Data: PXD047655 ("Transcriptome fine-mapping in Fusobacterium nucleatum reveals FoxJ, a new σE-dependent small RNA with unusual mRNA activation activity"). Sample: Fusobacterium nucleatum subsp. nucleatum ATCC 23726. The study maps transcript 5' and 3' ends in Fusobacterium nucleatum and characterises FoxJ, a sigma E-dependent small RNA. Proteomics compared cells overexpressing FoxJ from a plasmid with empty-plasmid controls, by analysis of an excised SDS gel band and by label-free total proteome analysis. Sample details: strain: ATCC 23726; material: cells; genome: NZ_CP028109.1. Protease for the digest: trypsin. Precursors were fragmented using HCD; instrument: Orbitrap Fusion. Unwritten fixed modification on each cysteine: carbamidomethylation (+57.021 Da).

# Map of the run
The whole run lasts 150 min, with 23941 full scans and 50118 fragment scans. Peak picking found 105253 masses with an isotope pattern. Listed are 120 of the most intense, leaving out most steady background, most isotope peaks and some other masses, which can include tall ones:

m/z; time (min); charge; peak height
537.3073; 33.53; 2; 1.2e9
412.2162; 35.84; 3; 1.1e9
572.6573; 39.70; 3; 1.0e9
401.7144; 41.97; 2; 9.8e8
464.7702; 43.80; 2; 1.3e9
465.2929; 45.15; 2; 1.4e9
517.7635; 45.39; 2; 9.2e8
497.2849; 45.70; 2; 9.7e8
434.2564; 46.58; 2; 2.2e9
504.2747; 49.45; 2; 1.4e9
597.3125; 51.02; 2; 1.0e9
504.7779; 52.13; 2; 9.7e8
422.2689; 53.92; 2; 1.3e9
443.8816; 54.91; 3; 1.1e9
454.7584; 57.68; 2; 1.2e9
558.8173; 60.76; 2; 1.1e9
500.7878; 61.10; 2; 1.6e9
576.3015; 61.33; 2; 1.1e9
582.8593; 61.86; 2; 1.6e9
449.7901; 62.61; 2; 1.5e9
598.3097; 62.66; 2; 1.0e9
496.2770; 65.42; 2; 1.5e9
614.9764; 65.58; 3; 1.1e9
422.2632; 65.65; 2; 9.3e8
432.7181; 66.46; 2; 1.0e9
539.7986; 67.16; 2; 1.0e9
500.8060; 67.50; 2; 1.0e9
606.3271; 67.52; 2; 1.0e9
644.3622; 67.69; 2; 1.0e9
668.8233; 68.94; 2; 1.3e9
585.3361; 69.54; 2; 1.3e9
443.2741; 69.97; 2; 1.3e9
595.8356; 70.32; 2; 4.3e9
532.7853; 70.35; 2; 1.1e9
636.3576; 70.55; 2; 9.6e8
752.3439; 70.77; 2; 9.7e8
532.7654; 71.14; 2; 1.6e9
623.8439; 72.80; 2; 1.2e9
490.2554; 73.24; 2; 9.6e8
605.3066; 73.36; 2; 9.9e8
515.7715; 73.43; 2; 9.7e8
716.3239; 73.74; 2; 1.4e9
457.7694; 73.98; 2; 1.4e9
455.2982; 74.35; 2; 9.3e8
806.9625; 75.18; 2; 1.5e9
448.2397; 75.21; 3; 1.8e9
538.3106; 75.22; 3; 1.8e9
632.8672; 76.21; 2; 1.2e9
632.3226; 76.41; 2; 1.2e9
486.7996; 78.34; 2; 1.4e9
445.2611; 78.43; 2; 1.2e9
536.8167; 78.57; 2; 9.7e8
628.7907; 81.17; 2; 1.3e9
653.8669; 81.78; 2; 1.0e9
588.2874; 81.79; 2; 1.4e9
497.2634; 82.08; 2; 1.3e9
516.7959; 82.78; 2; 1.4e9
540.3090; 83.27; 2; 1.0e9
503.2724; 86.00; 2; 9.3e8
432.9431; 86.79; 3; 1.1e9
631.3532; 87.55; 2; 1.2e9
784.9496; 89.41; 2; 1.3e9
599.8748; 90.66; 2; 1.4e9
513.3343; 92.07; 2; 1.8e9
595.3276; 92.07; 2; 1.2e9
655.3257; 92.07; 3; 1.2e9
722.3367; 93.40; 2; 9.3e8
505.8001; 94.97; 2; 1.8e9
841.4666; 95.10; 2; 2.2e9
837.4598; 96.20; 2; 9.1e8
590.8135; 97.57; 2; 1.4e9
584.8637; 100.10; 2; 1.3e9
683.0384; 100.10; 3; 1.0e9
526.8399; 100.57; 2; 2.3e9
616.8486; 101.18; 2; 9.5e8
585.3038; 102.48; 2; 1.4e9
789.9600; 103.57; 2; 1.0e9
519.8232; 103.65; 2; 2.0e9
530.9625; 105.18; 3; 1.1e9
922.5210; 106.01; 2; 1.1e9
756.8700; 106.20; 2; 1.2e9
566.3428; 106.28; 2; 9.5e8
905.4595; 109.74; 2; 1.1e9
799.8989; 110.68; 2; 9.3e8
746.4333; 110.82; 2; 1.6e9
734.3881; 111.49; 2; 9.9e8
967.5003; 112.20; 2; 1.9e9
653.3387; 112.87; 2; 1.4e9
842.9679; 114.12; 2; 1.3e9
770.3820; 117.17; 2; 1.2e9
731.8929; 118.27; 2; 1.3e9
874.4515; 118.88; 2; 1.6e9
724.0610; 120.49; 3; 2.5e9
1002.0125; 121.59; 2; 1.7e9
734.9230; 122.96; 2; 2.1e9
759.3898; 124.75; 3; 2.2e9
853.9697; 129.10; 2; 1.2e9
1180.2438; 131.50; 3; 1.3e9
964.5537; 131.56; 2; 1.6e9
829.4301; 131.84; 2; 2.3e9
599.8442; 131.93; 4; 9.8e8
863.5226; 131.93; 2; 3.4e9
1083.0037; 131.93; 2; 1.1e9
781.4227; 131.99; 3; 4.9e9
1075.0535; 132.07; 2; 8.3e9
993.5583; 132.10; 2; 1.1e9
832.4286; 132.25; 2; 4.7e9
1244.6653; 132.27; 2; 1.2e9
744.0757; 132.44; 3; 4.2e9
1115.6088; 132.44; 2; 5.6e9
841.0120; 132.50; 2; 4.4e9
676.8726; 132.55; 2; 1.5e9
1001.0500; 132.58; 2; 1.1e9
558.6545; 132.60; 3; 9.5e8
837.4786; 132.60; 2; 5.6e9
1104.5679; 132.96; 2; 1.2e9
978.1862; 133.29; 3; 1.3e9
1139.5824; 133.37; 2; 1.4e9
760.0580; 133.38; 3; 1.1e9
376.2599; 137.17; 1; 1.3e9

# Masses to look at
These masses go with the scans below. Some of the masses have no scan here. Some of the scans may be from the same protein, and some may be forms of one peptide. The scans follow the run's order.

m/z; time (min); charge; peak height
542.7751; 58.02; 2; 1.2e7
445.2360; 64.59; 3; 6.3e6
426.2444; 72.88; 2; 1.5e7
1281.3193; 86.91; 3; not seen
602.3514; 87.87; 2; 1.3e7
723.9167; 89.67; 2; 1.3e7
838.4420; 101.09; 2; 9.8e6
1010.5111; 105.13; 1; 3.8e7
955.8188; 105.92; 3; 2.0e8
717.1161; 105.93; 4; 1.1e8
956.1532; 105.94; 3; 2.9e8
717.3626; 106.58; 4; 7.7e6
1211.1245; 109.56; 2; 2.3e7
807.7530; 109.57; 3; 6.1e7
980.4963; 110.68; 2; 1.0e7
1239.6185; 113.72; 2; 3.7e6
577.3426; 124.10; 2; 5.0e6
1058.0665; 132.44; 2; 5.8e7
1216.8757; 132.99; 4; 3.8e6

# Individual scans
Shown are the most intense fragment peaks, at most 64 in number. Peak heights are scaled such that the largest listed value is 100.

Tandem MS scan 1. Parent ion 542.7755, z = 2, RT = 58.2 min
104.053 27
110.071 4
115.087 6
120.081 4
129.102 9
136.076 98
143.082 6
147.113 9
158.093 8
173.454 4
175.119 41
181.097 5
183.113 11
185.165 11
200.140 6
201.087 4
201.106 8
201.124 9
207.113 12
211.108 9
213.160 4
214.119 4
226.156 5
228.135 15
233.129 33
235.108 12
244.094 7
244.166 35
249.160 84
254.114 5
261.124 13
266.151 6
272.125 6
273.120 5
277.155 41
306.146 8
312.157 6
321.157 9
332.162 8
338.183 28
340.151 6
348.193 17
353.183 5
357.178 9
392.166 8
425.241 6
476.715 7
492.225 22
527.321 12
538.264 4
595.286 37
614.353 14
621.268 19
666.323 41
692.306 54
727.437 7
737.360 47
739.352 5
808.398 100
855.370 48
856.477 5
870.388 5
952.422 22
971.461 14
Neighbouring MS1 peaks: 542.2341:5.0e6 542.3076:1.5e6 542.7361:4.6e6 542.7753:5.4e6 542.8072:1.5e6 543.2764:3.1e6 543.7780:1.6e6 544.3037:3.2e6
Explained peaks:
internal AA-CO	115.087
imm(Y)	136.076
internal AA	143.082
y1-NH3	158.093
y1	175.119
internal AE	201.087
internal YA-CO	207.113
internal AAA	214.119
internal YA	235.108
a2	249.160
b2	277.155
internal YAA	306.146
y2-NH3	321.157
y2	338.183
b3	348.193
y4	538.264
y5	595.286
y6	666.323
y7	737.360
y8	808.398
y9	971.461
Top candidate: LYAAAGAEYR (secure, 99%)
Protein: Major outer membrane protein (HMPREF0397_1003, D5RCR8)
Likely interfering peptide: MPYAEAMDR [z=2] - b3 392.166, y4 492.225, y5 621.268, y6 692.306, y7 855.370, y8 952.422

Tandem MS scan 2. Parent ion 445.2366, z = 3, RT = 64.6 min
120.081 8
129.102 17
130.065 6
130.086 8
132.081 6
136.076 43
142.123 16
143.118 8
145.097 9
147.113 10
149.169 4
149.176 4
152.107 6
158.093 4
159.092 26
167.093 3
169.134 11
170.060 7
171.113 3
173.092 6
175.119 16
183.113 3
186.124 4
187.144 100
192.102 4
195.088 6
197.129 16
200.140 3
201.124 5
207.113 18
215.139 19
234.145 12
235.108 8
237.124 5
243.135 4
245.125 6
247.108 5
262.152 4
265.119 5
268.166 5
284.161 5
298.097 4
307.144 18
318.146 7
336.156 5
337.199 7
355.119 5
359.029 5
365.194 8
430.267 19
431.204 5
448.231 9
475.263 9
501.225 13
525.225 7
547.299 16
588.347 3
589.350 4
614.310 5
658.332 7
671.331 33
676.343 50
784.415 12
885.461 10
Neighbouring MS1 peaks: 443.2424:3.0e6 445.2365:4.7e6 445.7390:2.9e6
Explained peaks:
y1-H2O	129.102
y1-NH3	130.086
imm(Y)	136.076
internal IG-CO	143.118
internal TA-CO	145.097
y1	147.113
internal GH-CO	167.093
internal IG	171.113
internal TA	173.092
a2	187.144
internal GH	195.088
b2-H2O	197.129
internal AY-CO	207.113
b2	215.139
internal AY	235.108
internal YT-CO	237.124
internal YT-H2O	247.108
internal YT	265.119
b3-H2O	268.166
internal HC	298.097
y2	307.144
internal TAY-H2O	318.146
internal TAY	336.156
internal GHC	355.119
internal GLGH	365.194
y4	501.225
y5	614.310
y6	671.331
y7	784.415
y8	885.461
Top candidate: LTAYTIGLGHCK (secure, 99%)
Protein: Flavodoxin-like domain-containing protein (HMPREF0397_1702, D5RER7)

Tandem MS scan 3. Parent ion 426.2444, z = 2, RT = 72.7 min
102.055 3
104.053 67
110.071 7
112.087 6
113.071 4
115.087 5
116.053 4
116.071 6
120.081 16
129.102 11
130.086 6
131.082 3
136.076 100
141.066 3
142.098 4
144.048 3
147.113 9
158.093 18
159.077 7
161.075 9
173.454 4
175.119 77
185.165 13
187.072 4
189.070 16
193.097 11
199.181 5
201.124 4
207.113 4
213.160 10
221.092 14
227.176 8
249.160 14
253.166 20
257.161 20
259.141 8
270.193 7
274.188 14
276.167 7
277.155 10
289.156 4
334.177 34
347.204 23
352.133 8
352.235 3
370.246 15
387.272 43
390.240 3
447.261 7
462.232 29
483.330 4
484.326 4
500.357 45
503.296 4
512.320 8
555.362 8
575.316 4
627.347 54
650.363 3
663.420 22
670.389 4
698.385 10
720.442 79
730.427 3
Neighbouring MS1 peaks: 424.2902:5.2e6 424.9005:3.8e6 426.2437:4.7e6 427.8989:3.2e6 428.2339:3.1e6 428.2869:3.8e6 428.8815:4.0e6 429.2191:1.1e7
Explained peaks:
imm(M)	104.053
imm(R-NH3)	112.087
imm(Y)	136.076
y1-NH3	158.093
a2	161.075
y1	175.119
internal LV-CO	185.165
b2	189.070
internal GY-CO	193.097
internal IL-CO	199.181
internal LV	213.160
internal GY	221.092
internal IL	227.176
internal YI-CO	249.160
y2-NH3	257.161
y2	274.188
internal YI	277.155
internal GYI	334.177
b3	352.133
y3-NH3	370.246
y3	387.272
internal YIL	390.240
internal GYIL	447.261
y4-NH3	483.330
y4	500.357
y5	663.420
y6	720.442
Top candidate: MGYILVR (secure, 99%)
Protein: DUF374 domain-containing protein (HMPREF0397_1748, D5REW3)

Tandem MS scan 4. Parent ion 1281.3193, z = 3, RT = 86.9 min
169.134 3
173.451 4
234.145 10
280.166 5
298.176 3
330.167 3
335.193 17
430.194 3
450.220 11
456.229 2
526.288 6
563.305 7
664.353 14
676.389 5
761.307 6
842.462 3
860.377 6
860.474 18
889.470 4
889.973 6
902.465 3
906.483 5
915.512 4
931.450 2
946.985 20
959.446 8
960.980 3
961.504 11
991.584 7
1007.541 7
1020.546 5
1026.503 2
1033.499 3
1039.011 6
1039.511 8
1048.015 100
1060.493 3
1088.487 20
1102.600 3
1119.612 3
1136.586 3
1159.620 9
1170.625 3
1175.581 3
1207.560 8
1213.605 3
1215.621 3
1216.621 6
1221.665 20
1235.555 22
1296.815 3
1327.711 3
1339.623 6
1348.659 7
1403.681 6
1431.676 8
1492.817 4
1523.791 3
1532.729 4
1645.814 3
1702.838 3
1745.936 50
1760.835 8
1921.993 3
Explained peaks: no assignments
Top candidate: none found

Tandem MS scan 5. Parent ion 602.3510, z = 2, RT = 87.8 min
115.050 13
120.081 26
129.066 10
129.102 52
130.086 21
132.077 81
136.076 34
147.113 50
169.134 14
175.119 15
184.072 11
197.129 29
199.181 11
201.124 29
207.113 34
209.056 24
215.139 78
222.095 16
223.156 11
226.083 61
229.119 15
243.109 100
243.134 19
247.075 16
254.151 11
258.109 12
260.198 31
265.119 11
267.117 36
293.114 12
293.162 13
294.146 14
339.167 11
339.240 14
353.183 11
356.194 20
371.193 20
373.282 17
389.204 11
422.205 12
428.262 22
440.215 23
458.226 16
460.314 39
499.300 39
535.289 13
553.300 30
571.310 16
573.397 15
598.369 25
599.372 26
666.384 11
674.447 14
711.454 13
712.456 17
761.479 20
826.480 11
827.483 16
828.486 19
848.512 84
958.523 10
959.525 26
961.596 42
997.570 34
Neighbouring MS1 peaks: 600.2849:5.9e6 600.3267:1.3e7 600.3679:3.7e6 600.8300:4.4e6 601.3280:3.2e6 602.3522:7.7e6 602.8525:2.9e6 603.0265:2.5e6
Explained peaks:
y1-H2O	129.102
y1-NH3	130.086
y1	147.113
b2-NH3	226.083
b2	243.109
y2	260.198
b3-NH3	339.167
b3	356.194
y3	373.282
internal ISST	389.204
y4	460.314
y5	573.397
y6	674.447
y7	761.479
y8	848.512
y9	961.596
Top candidate: NQISSTISLLK (secure, 99%)
Protein: DUF374 domain-containing protein (HMPREF0397_1748, D5REW3)

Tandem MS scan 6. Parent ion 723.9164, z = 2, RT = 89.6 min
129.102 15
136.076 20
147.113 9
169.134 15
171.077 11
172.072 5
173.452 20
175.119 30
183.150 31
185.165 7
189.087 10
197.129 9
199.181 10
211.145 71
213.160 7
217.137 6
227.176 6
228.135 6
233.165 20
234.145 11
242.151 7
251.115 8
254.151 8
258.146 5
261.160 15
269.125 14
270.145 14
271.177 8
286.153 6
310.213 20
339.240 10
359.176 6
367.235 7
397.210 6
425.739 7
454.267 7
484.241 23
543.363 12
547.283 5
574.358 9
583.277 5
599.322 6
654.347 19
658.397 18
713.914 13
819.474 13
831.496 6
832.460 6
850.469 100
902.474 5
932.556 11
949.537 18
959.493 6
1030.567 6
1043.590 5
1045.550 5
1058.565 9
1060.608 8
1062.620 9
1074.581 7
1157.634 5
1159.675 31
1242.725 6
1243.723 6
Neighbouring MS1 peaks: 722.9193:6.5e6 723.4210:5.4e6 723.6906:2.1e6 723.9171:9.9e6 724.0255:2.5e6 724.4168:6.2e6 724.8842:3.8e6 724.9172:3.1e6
Explained peaks:
y1-H2O	129.102
imm(Y)	136.076
y1	147.113
b2-H2O	171.077
b2	189.087
y2	234.145
internal PVG	254.151
internal GIS	258.146
b3-H2O	270.145
internal VPL	310.213
internal PVGI	367.235
y3	397.210
y8++	425.739
internal PVGIS	454.267
y4	484.241
y6	654.347
y8-H2O	832.460
y8	850.469
y9	949.537
y10	1062.620
y11	1159.675
Top candidate: TSVPLVPVGISYSK (secure, 99%)
Protein: DUF374 domain-containing protein (HMPREF0397_1748, D5REW3)
Likely interfering peptide: ERVQLFEGVVIR [z=2] - y1 175.119, b2 286.153, y5 543.363, y7 819.474, b7 902.474, y8 932.556, b8 959.493, b9 1058.565, b10 1157.634

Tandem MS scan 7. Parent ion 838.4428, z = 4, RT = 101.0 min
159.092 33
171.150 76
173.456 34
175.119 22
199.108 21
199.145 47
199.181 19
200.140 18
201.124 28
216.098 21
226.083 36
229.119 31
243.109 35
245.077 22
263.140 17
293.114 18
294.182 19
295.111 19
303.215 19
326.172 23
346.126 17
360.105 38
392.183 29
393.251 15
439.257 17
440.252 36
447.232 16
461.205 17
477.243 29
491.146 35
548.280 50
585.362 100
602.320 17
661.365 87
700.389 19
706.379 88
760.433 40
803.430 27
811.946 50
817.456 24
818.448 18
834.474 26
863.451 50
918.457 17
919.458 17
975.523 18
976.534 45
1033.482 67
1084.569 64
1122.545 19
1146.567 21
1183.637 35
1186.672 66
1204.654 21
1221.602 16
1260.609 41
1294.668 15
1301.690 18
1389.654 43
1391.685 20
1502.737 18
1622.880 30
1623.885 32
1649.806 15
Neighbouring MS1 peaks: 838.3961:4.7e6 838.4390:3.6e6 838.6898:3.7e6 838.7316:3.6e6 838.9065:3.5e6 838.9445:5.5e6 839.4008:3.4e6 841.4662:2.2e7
Explained peaks:
a2	171.150
b2	199.145
internal YEV	392.183
y3	393.251
internal PTLQ	440.252
internal PTDF	461.205
y6	706.379
y14-NH3++	803.430
y14++	811.946
y7	834.474
y9	1084.569
y10	1183.637
y11-NH3	1294.668
y14	1622.880
y14 iso1	1623.885
Top candidate: VVSAKDSNKYEVYMLPTLQVSYKPTDFVK selected as M+1 (probable, 90%)
Protein: Major outer membrane protein (HMPREF0397_1003, D5RCR8)

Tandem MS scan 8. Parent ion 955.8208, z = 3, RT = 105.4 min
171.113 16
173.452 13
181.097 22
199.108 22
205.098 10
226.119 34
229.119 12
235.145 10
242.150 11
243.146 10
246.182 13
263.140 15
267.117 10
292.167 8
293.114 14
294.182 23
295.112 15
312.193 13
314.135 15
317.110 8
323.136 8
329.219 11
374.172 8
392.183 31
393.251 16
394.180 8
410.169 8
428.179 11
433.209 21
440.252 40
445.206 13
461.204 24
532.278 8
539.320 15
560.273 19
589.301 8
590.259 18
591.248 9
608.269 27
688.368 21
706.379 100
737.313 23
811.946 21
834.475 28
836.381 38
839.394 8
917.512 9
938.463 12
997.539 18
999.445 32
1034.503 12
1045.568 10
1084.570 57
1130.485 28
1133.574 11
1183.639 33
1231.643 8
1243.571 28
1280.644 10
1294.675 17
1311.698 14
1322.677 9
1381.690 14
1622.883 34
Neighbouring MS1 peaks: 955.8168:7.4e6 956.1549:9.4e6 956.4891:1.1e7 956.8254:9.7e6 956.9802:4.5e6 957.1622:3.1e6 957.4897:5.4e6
Explained peaks:
internal PT-CO	171.113
internal PT-H2O	181.097
internal PT	199.108
internal EV	229.119
internal VY-CO	235.145
internal LQ	242.150
internal NK	243.146
y2	246.182
internal VY	263.140
internal YM-CO	267.117
internal KY	292.167
internal YE	293.114
internal LPT-H2O	294.182
internal YM	295.112
internal LPT	312.193
internal PTD	314.135
b3	317.110
internal YEV-H2O	374.172
internal YEV	392.183
y3	393.251
internal VYM	394.180
b4-NH3	428.179
internal PTLQ	440.252
b4	445.206
internal PTDF	461.204
internal PTLQV	539.320
internal PTDFV	560.273
b5-H2O	590.259
b5-NH3	591.248
b5	608.269
y6-H2O	688.368
y6	706.379
b6	737.313
y14++	811.946
y7	834.475
b7	836.381
y8	997.539
b8	999.445
y9	1084.570
b9	1130.485
y10	1183.639
b10	1243.571
y11-NH3	1294.675
y11	1311.698
y14	1622.883
Top candidate: DSNKYEVYMLPTLQVSYKPTDFVK (secure, 99%)
Protein: Major outer membrane protein (HMPREF0397_1003, D5RCR8)

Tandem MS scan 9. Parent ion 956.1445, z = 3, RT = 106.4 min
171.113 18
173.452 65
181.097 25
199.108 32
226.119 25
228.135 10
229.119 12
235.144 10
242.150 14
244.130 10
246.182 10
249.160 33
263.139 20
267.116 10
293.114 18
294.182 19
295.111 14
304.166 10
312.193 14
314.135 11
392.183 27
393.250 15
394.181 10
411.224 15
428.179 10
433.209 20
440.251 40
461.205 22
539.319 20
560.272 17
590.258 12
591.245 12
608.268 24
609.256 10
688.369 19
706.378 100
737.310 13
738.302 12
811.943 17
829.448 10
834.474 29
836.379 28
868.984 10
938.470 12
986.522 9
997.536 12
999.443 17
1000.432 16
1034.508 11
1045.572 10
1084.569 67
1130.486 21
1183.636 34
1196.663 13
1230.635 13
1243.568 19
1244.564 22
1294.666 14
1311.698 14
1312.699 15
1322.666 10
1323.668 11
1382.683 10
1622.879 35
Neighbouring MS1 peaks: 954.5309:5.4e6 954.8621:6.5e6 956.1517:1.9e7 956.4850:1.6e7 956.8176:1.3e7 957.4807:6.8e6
Explained peaks:
internal PT-CO	171.113
internal PT-H2O	181.097
internal PT	199.108
internal QV	228.135
internal EV	229.119
internal VY-CO	235.144
internal LQ	242.150
y2	246.182
internal VY	263.139
internal YM-CO	267.116
internal YE	293.114
internal LPT-H2O	294.182
internal YM	295.111
internal LPT	312.193
internal PTD	314.135
internal YEV	392.183
y3	393.250
internal VYM	394.181
b4-NH3	428.179
internal PTLQ	440.251
internal PTDF	461.205
internal PTLQV	539.319
internal PTDFV	560.272
b5-H2O	590.258
b5-NH3	591.245
b5	608.268
y6-H2O	688.369
y6	706.378
b6	737.310
y14++	811.943
y7	834.474
b7	836.379
y8	997.536
b8	999.443
y9	1084.569
b9	1130.486
y10	1183.636
b10	1243.568
b10 iso1	1244.564
y11-NH3	1294.666
y11	1311.698
y11 iso1	1312.699
y14	1622.879
Top candidate: DSNKYEVYMLPTLQVSYKPTDFVK selected as M+1 (uncertain, 60%)
Protein: Major outer membrane protein (HMPREF0397_1003, D5RCR8), if the peptide is right

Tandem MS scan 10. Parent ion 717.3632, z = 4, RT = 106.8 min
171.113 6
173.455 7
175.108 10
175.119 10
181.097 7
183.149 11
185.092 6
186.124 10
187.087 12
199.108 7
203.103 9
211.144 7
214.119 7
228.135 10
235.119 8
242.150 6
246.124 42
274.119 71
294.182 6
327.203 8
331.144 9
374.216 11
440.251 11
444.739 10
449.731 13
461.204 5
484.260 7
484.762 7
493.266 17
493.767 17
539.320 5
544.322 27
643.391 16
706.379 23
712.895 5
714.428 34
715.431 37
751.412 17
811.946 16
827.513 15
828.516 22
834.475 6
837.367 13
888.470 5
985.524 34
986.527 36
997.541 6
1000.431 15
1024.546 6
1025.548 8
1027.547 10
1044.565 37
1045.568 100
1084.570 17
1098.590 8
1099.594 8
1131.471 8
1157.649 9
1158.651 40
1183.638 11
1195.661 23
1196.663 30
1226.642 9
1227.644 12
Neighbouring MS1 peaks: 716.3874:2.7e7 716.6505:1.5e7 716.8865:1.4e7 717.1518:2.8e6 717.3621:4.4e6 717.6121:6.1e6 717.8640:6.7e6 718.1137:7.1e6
Compared with scan 8, this peptide measures about 0.98 Da heavier. Recurring here: that scan's y6, y7, y8, y9, y10 and y14++. Moved by the same mass: scan 8's b7 to 837.367, b8 to 1000.431, b9 to 1131.471.
Explained peaks:
y6	706.379
y12++	712.895
y14++	811.946
y7	834.475
b7	837.367
y8	997.541
b8	1000.431
y9	1084.570
b9	1131.471
y10	1183.638
Top candidate: DSN[Deamidated]KYEVYMLPTLQVSYKPTDFVK (favoured, 80%)
Protein: Major outer membrane protein (HMPREF0397_1003, D5RCR8), if the peptide is right

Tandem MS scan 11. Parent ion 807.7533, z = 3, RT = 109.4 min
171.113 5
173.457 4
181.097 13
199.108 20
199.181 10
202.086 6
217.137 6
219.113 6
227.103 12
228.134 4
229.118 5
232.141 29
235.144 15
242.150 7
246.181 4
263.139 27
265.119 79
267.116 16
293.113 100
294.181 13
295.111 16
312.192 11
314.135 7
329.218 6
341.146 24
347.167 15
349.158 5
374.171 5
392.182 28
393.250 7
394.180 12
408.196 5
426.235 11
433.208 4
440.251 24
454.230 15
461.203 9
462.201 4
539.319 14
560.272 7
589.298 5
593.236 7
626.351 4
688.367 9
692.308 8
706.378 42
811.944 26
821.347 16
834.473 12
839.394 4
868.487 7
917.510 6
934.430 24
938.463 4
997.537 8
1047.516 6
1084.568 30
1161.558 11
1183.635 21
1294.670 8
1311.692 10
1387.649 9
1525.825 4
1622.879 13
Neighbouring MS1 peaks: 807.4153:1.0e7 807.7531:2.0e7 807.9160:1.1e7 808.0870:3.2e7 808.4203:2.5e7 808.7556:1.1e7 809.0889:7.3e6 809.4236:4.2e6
Against scan 8, this peptide measures about 444.20 Da lighter. Recurring here: scan 8's y6, y7, y8, y9, y10, y11, y14 and y14++. Moved by the same mass: scan 8's b6 to 293.113 (b2 here), b7 to 392.182 (b3 here).
Explained peaks:
internal PT-CO	171.113
internal PT-H2O	181.097
internal PT	199.108
internal QV	228.134
internal EV	229.118
internal VY-CO	235.144
internal LQ	242.150
y2	246.181
internal VY	263.139
a2	265.119
internal YM-CO	267.116
b2	293.113
internal LPT-H2O	294.181
internal YM	295.111
internal LPT	312.192
internal PTD	314.135
b3-H2O	374.171
b3	392.182
y3	393.250
internal VYM	394.180
internal YML	408.196
internal PTLQ	440.251
internal PTDF	461.203
internal PTLQV	539.319
internal PTDFV	560.272
internal PTLQVS	626.351
y6-H2O	688.367
y6	706.378
y14++	811.944
y7	834.473
y15++	868.487
y8	997.537
y9	1084.568
y10	1183.635
y11-NH3	1294.670
y11	1311.692
y13	1525.825
y14	1622.879
Top candidate: YEVYMLPTLQVSYKPTDFVK (secure, 99%)
Protein: Major outer membrane protein (HMPREF0397_1003, D5RCR8)

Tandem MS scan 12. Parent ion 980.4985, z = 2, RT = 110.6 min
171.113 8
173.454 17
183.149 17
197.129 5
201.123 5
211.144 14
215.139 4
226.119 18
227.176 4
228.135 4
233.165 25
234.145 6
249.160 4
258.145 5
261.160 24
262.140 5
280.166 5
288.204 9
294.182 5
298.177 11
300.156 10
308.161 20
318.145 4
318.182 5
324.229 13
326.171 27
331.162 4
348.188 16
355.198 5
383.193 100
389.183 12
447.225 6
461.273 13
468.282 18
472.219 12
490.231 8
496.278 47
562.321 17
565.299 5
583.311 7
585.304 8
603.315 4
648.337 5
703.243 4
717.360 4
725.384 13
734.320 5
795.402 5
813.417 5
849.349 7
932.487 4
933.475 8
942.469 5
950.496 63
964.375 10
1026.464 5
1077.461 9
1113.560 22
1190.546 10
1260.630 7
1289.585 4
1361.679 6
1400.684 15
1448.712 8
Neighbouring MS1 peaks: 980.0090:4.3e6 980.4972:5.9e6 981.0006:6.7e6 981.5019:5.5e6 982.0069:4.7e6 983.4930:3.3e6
Explained peaks:
a2	233.165
b2	261.160
y2	262.140
y6	734.320
y7	849.349
y8	964.375
y9	1077.461
y10	1190.546
y12	1400.684
Top candidate: IFLGEPILIDDDEDLDK (probable, 90%)
Protein: DUF374 domain-containing protein (HMPREF0397_1748, D5REW3)

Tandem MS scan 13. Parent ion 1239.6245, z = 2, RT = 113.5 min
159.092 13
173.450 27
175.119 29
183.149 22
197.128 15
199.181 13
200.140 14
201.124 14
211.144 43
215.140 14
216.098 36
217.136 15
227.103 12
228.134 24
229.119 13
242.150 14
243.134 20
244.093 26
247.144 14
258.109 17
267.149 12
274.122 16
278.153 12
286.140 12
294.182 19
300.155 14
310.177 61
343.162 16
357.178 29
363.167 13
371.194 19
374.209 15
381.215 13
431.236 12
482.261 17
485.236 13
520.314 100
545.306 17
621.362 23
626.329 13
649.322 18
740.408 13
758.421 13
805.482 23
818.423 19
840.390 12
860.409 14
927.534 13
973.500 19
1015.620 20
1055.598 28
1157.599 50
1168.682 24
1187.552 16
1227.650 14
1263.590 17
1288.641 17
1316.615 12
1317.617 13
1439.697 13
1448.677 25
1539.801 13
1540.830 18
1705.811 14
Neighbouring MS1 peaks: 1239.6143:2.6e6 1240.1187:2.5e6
Explained peaks:
y2	310.177
y4	520.314
y5	621.362
y6-H2O	740.408
y6	758.421
b7	840.390
b11	1316.615
b11 iso1	1317.617
Top candidate: KSQFYGEIEAYLYQHTPLYK (probable, 90%)
Protein: Major outer membrane protein (HMPREF0397_1003, D5RCR8)

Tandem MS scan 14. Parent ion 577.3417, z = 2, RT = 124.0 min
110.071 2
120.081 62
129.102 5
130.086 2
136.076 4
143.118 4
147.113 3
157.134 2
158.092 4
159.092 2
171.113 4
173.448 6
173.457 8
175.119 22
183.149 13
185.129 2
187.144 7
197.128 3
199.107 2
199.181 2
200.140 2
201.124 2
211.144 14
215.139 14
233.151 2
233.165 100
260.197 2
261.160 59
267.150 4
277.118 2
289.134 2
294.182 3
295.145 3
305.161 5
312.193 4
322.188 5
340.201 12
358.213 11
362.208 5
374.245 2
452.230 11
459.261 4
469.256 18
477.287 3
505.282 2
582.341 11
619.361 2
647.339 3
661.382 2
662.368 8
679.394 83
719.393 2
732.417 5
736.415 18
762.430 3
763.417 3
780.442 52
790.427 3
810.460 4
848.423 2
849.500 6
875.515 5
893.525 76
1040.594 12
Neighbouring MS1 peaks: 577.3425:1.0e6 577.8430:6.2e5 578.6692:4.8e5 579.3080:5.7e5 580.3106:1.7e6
Explained peaks:
imm(F)	120.081
y1-NH3	158.092
internal TP-CO	171.113
y1	175.119
internal PI-CO	183.149
internal IT-CO	187.144
internal IT-H2O	197.128
internal TP	199.107
internal PI	211.144
internal IT	215.139
a2	233.165
b2	261.160
internal FF-CO	267.150
internal ITP-H2O	294.182
internal FF	295.145
y2-NH3	305.161
internal ITP	312.193
y2	322.188
y5++	340.201
internal PIF	358.213
internal FIT	362.208
b3	374.245
y3-NH3	452.230
internal FITP	459.261
y3	469.256
internal PIFF	505.282
y4	582.341
y5-NH3	662.368
y5	679.394
y6-H2O	762.430
y6-NH3	763.417
y6	780.442
y7-H2O	875.515
y7	893.525
y8	1040.594
Top candidate: LFITPIFFR (secure, 99%)
Protein: DUF374 domain-containing protein (HMPREF0397_1748, D5REW3)

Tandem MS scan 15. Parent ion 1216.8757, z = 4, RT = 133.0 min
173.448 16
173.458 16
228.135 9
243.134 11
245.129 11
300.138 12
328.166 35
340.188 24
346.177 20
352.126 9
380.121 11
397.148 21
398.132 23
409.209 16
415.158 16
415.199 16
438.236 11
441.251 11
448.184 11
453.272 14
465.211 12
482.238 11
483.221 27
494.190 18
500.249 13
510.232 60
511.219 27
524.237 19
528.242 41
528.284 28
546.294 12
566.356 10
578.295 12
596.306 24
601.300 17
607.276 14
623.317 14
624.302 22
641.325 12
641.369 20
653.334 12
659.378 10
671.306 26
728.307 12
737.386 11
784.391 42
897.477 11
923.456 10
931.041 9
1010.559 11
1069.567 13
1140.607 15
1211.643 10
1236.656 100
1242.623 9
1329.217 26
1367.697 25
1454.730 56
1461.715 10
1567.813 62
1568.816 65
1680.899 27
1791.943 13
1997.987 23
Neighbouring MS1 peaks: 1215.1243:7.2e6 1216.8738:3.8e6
Explained peaks: no assignments
Top candidate: unidentified

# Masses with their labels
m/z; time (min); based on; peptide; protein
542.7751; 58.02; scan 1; LYAAAGAEYR; Major outer membrane protein (D5RCR8)
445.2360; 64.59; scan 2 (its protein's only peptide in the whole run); LTAYTIGLGHCK; Flavodoxin-like domain-containing protein (D5RER7) (rests on one peptide)
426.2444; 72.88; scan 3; MGYILVR; DUF374 domain-containing protein (D5REW3)
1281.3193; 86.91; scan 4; unlabelled; -
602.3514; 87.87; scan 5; NQISSTISLLK; DUF374 domain-containing protein (D5REW3)
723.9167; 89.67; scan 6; TSVPLVPVGISYSK; DUF374 domain-containing protein (D5REW3)
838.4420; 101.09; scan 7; VVSAKDSNKYEVYMLPTLQVSYKPTDFVK selected as M+1; Major outer membrane protein (D5RCR8)
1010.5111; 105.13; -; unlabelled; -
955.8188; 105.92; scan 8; DSNKYEVYMLPTLQVSYKPTDFVK; Major outer membrane protein (D5RCR8)
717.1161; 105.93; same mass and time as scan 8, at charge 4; DSNKYEVYMLPTLQVSYKPTDFVK; Major outer membrane protein (D5RCR8)
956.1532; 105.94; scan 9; DSNKYEVYMLPTLQVSYKPTDFVK selected as M+1 (uncertain); Major outer membrane protein (D5RCR8), if the peptide is right
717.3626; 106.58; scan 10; DSN[Deamidated]KYEVYMLPTLQVSYKPTDFVK (uncertain); Major outer membrane protein (D5RCR8), if the peptide is right
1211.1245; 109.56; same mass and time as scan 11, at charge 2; YEVYMLPTLQVSYKPTDFVK; Major outer membrane protein (D5RCR8)
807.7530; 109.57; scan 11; YEVYMLPTLQVSYKPTDFVK; Major outer membrane protein (D5RCR8)
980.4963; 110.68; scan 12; IFLGEPILIDDDEDLDK; DUF374 domain-containing protein (D5REW3)
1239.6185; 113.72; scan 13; KSQFYGEIEAYLYQHTPLYK; Major outer membrane protein (D5RCR8)
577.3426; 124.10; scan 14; LFITPIFFR; DUF374 domain-containing protein (D5REW3)
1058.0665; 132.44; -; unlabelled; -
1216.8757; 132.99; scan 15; unlabelled; -

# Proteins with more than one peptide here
- Scans 1, 7, 8, 11 and 13: 5 peptides of Major outer membrane protein (HMPREF0397_1003, D5RCR8). These scans cover residues 260-279 and 303-341 of its 368 residues. Scans 9 and 10 may belong here too.
- Scans 3, 5, 6, 12 and 14: 5 peptides of DUF374 domain-containing protein (HMPREF0397_1748, D5REW3). These scans cover residues 50-58, 83-89, 95-105, 138-151 and 173-189 of its 207 residues.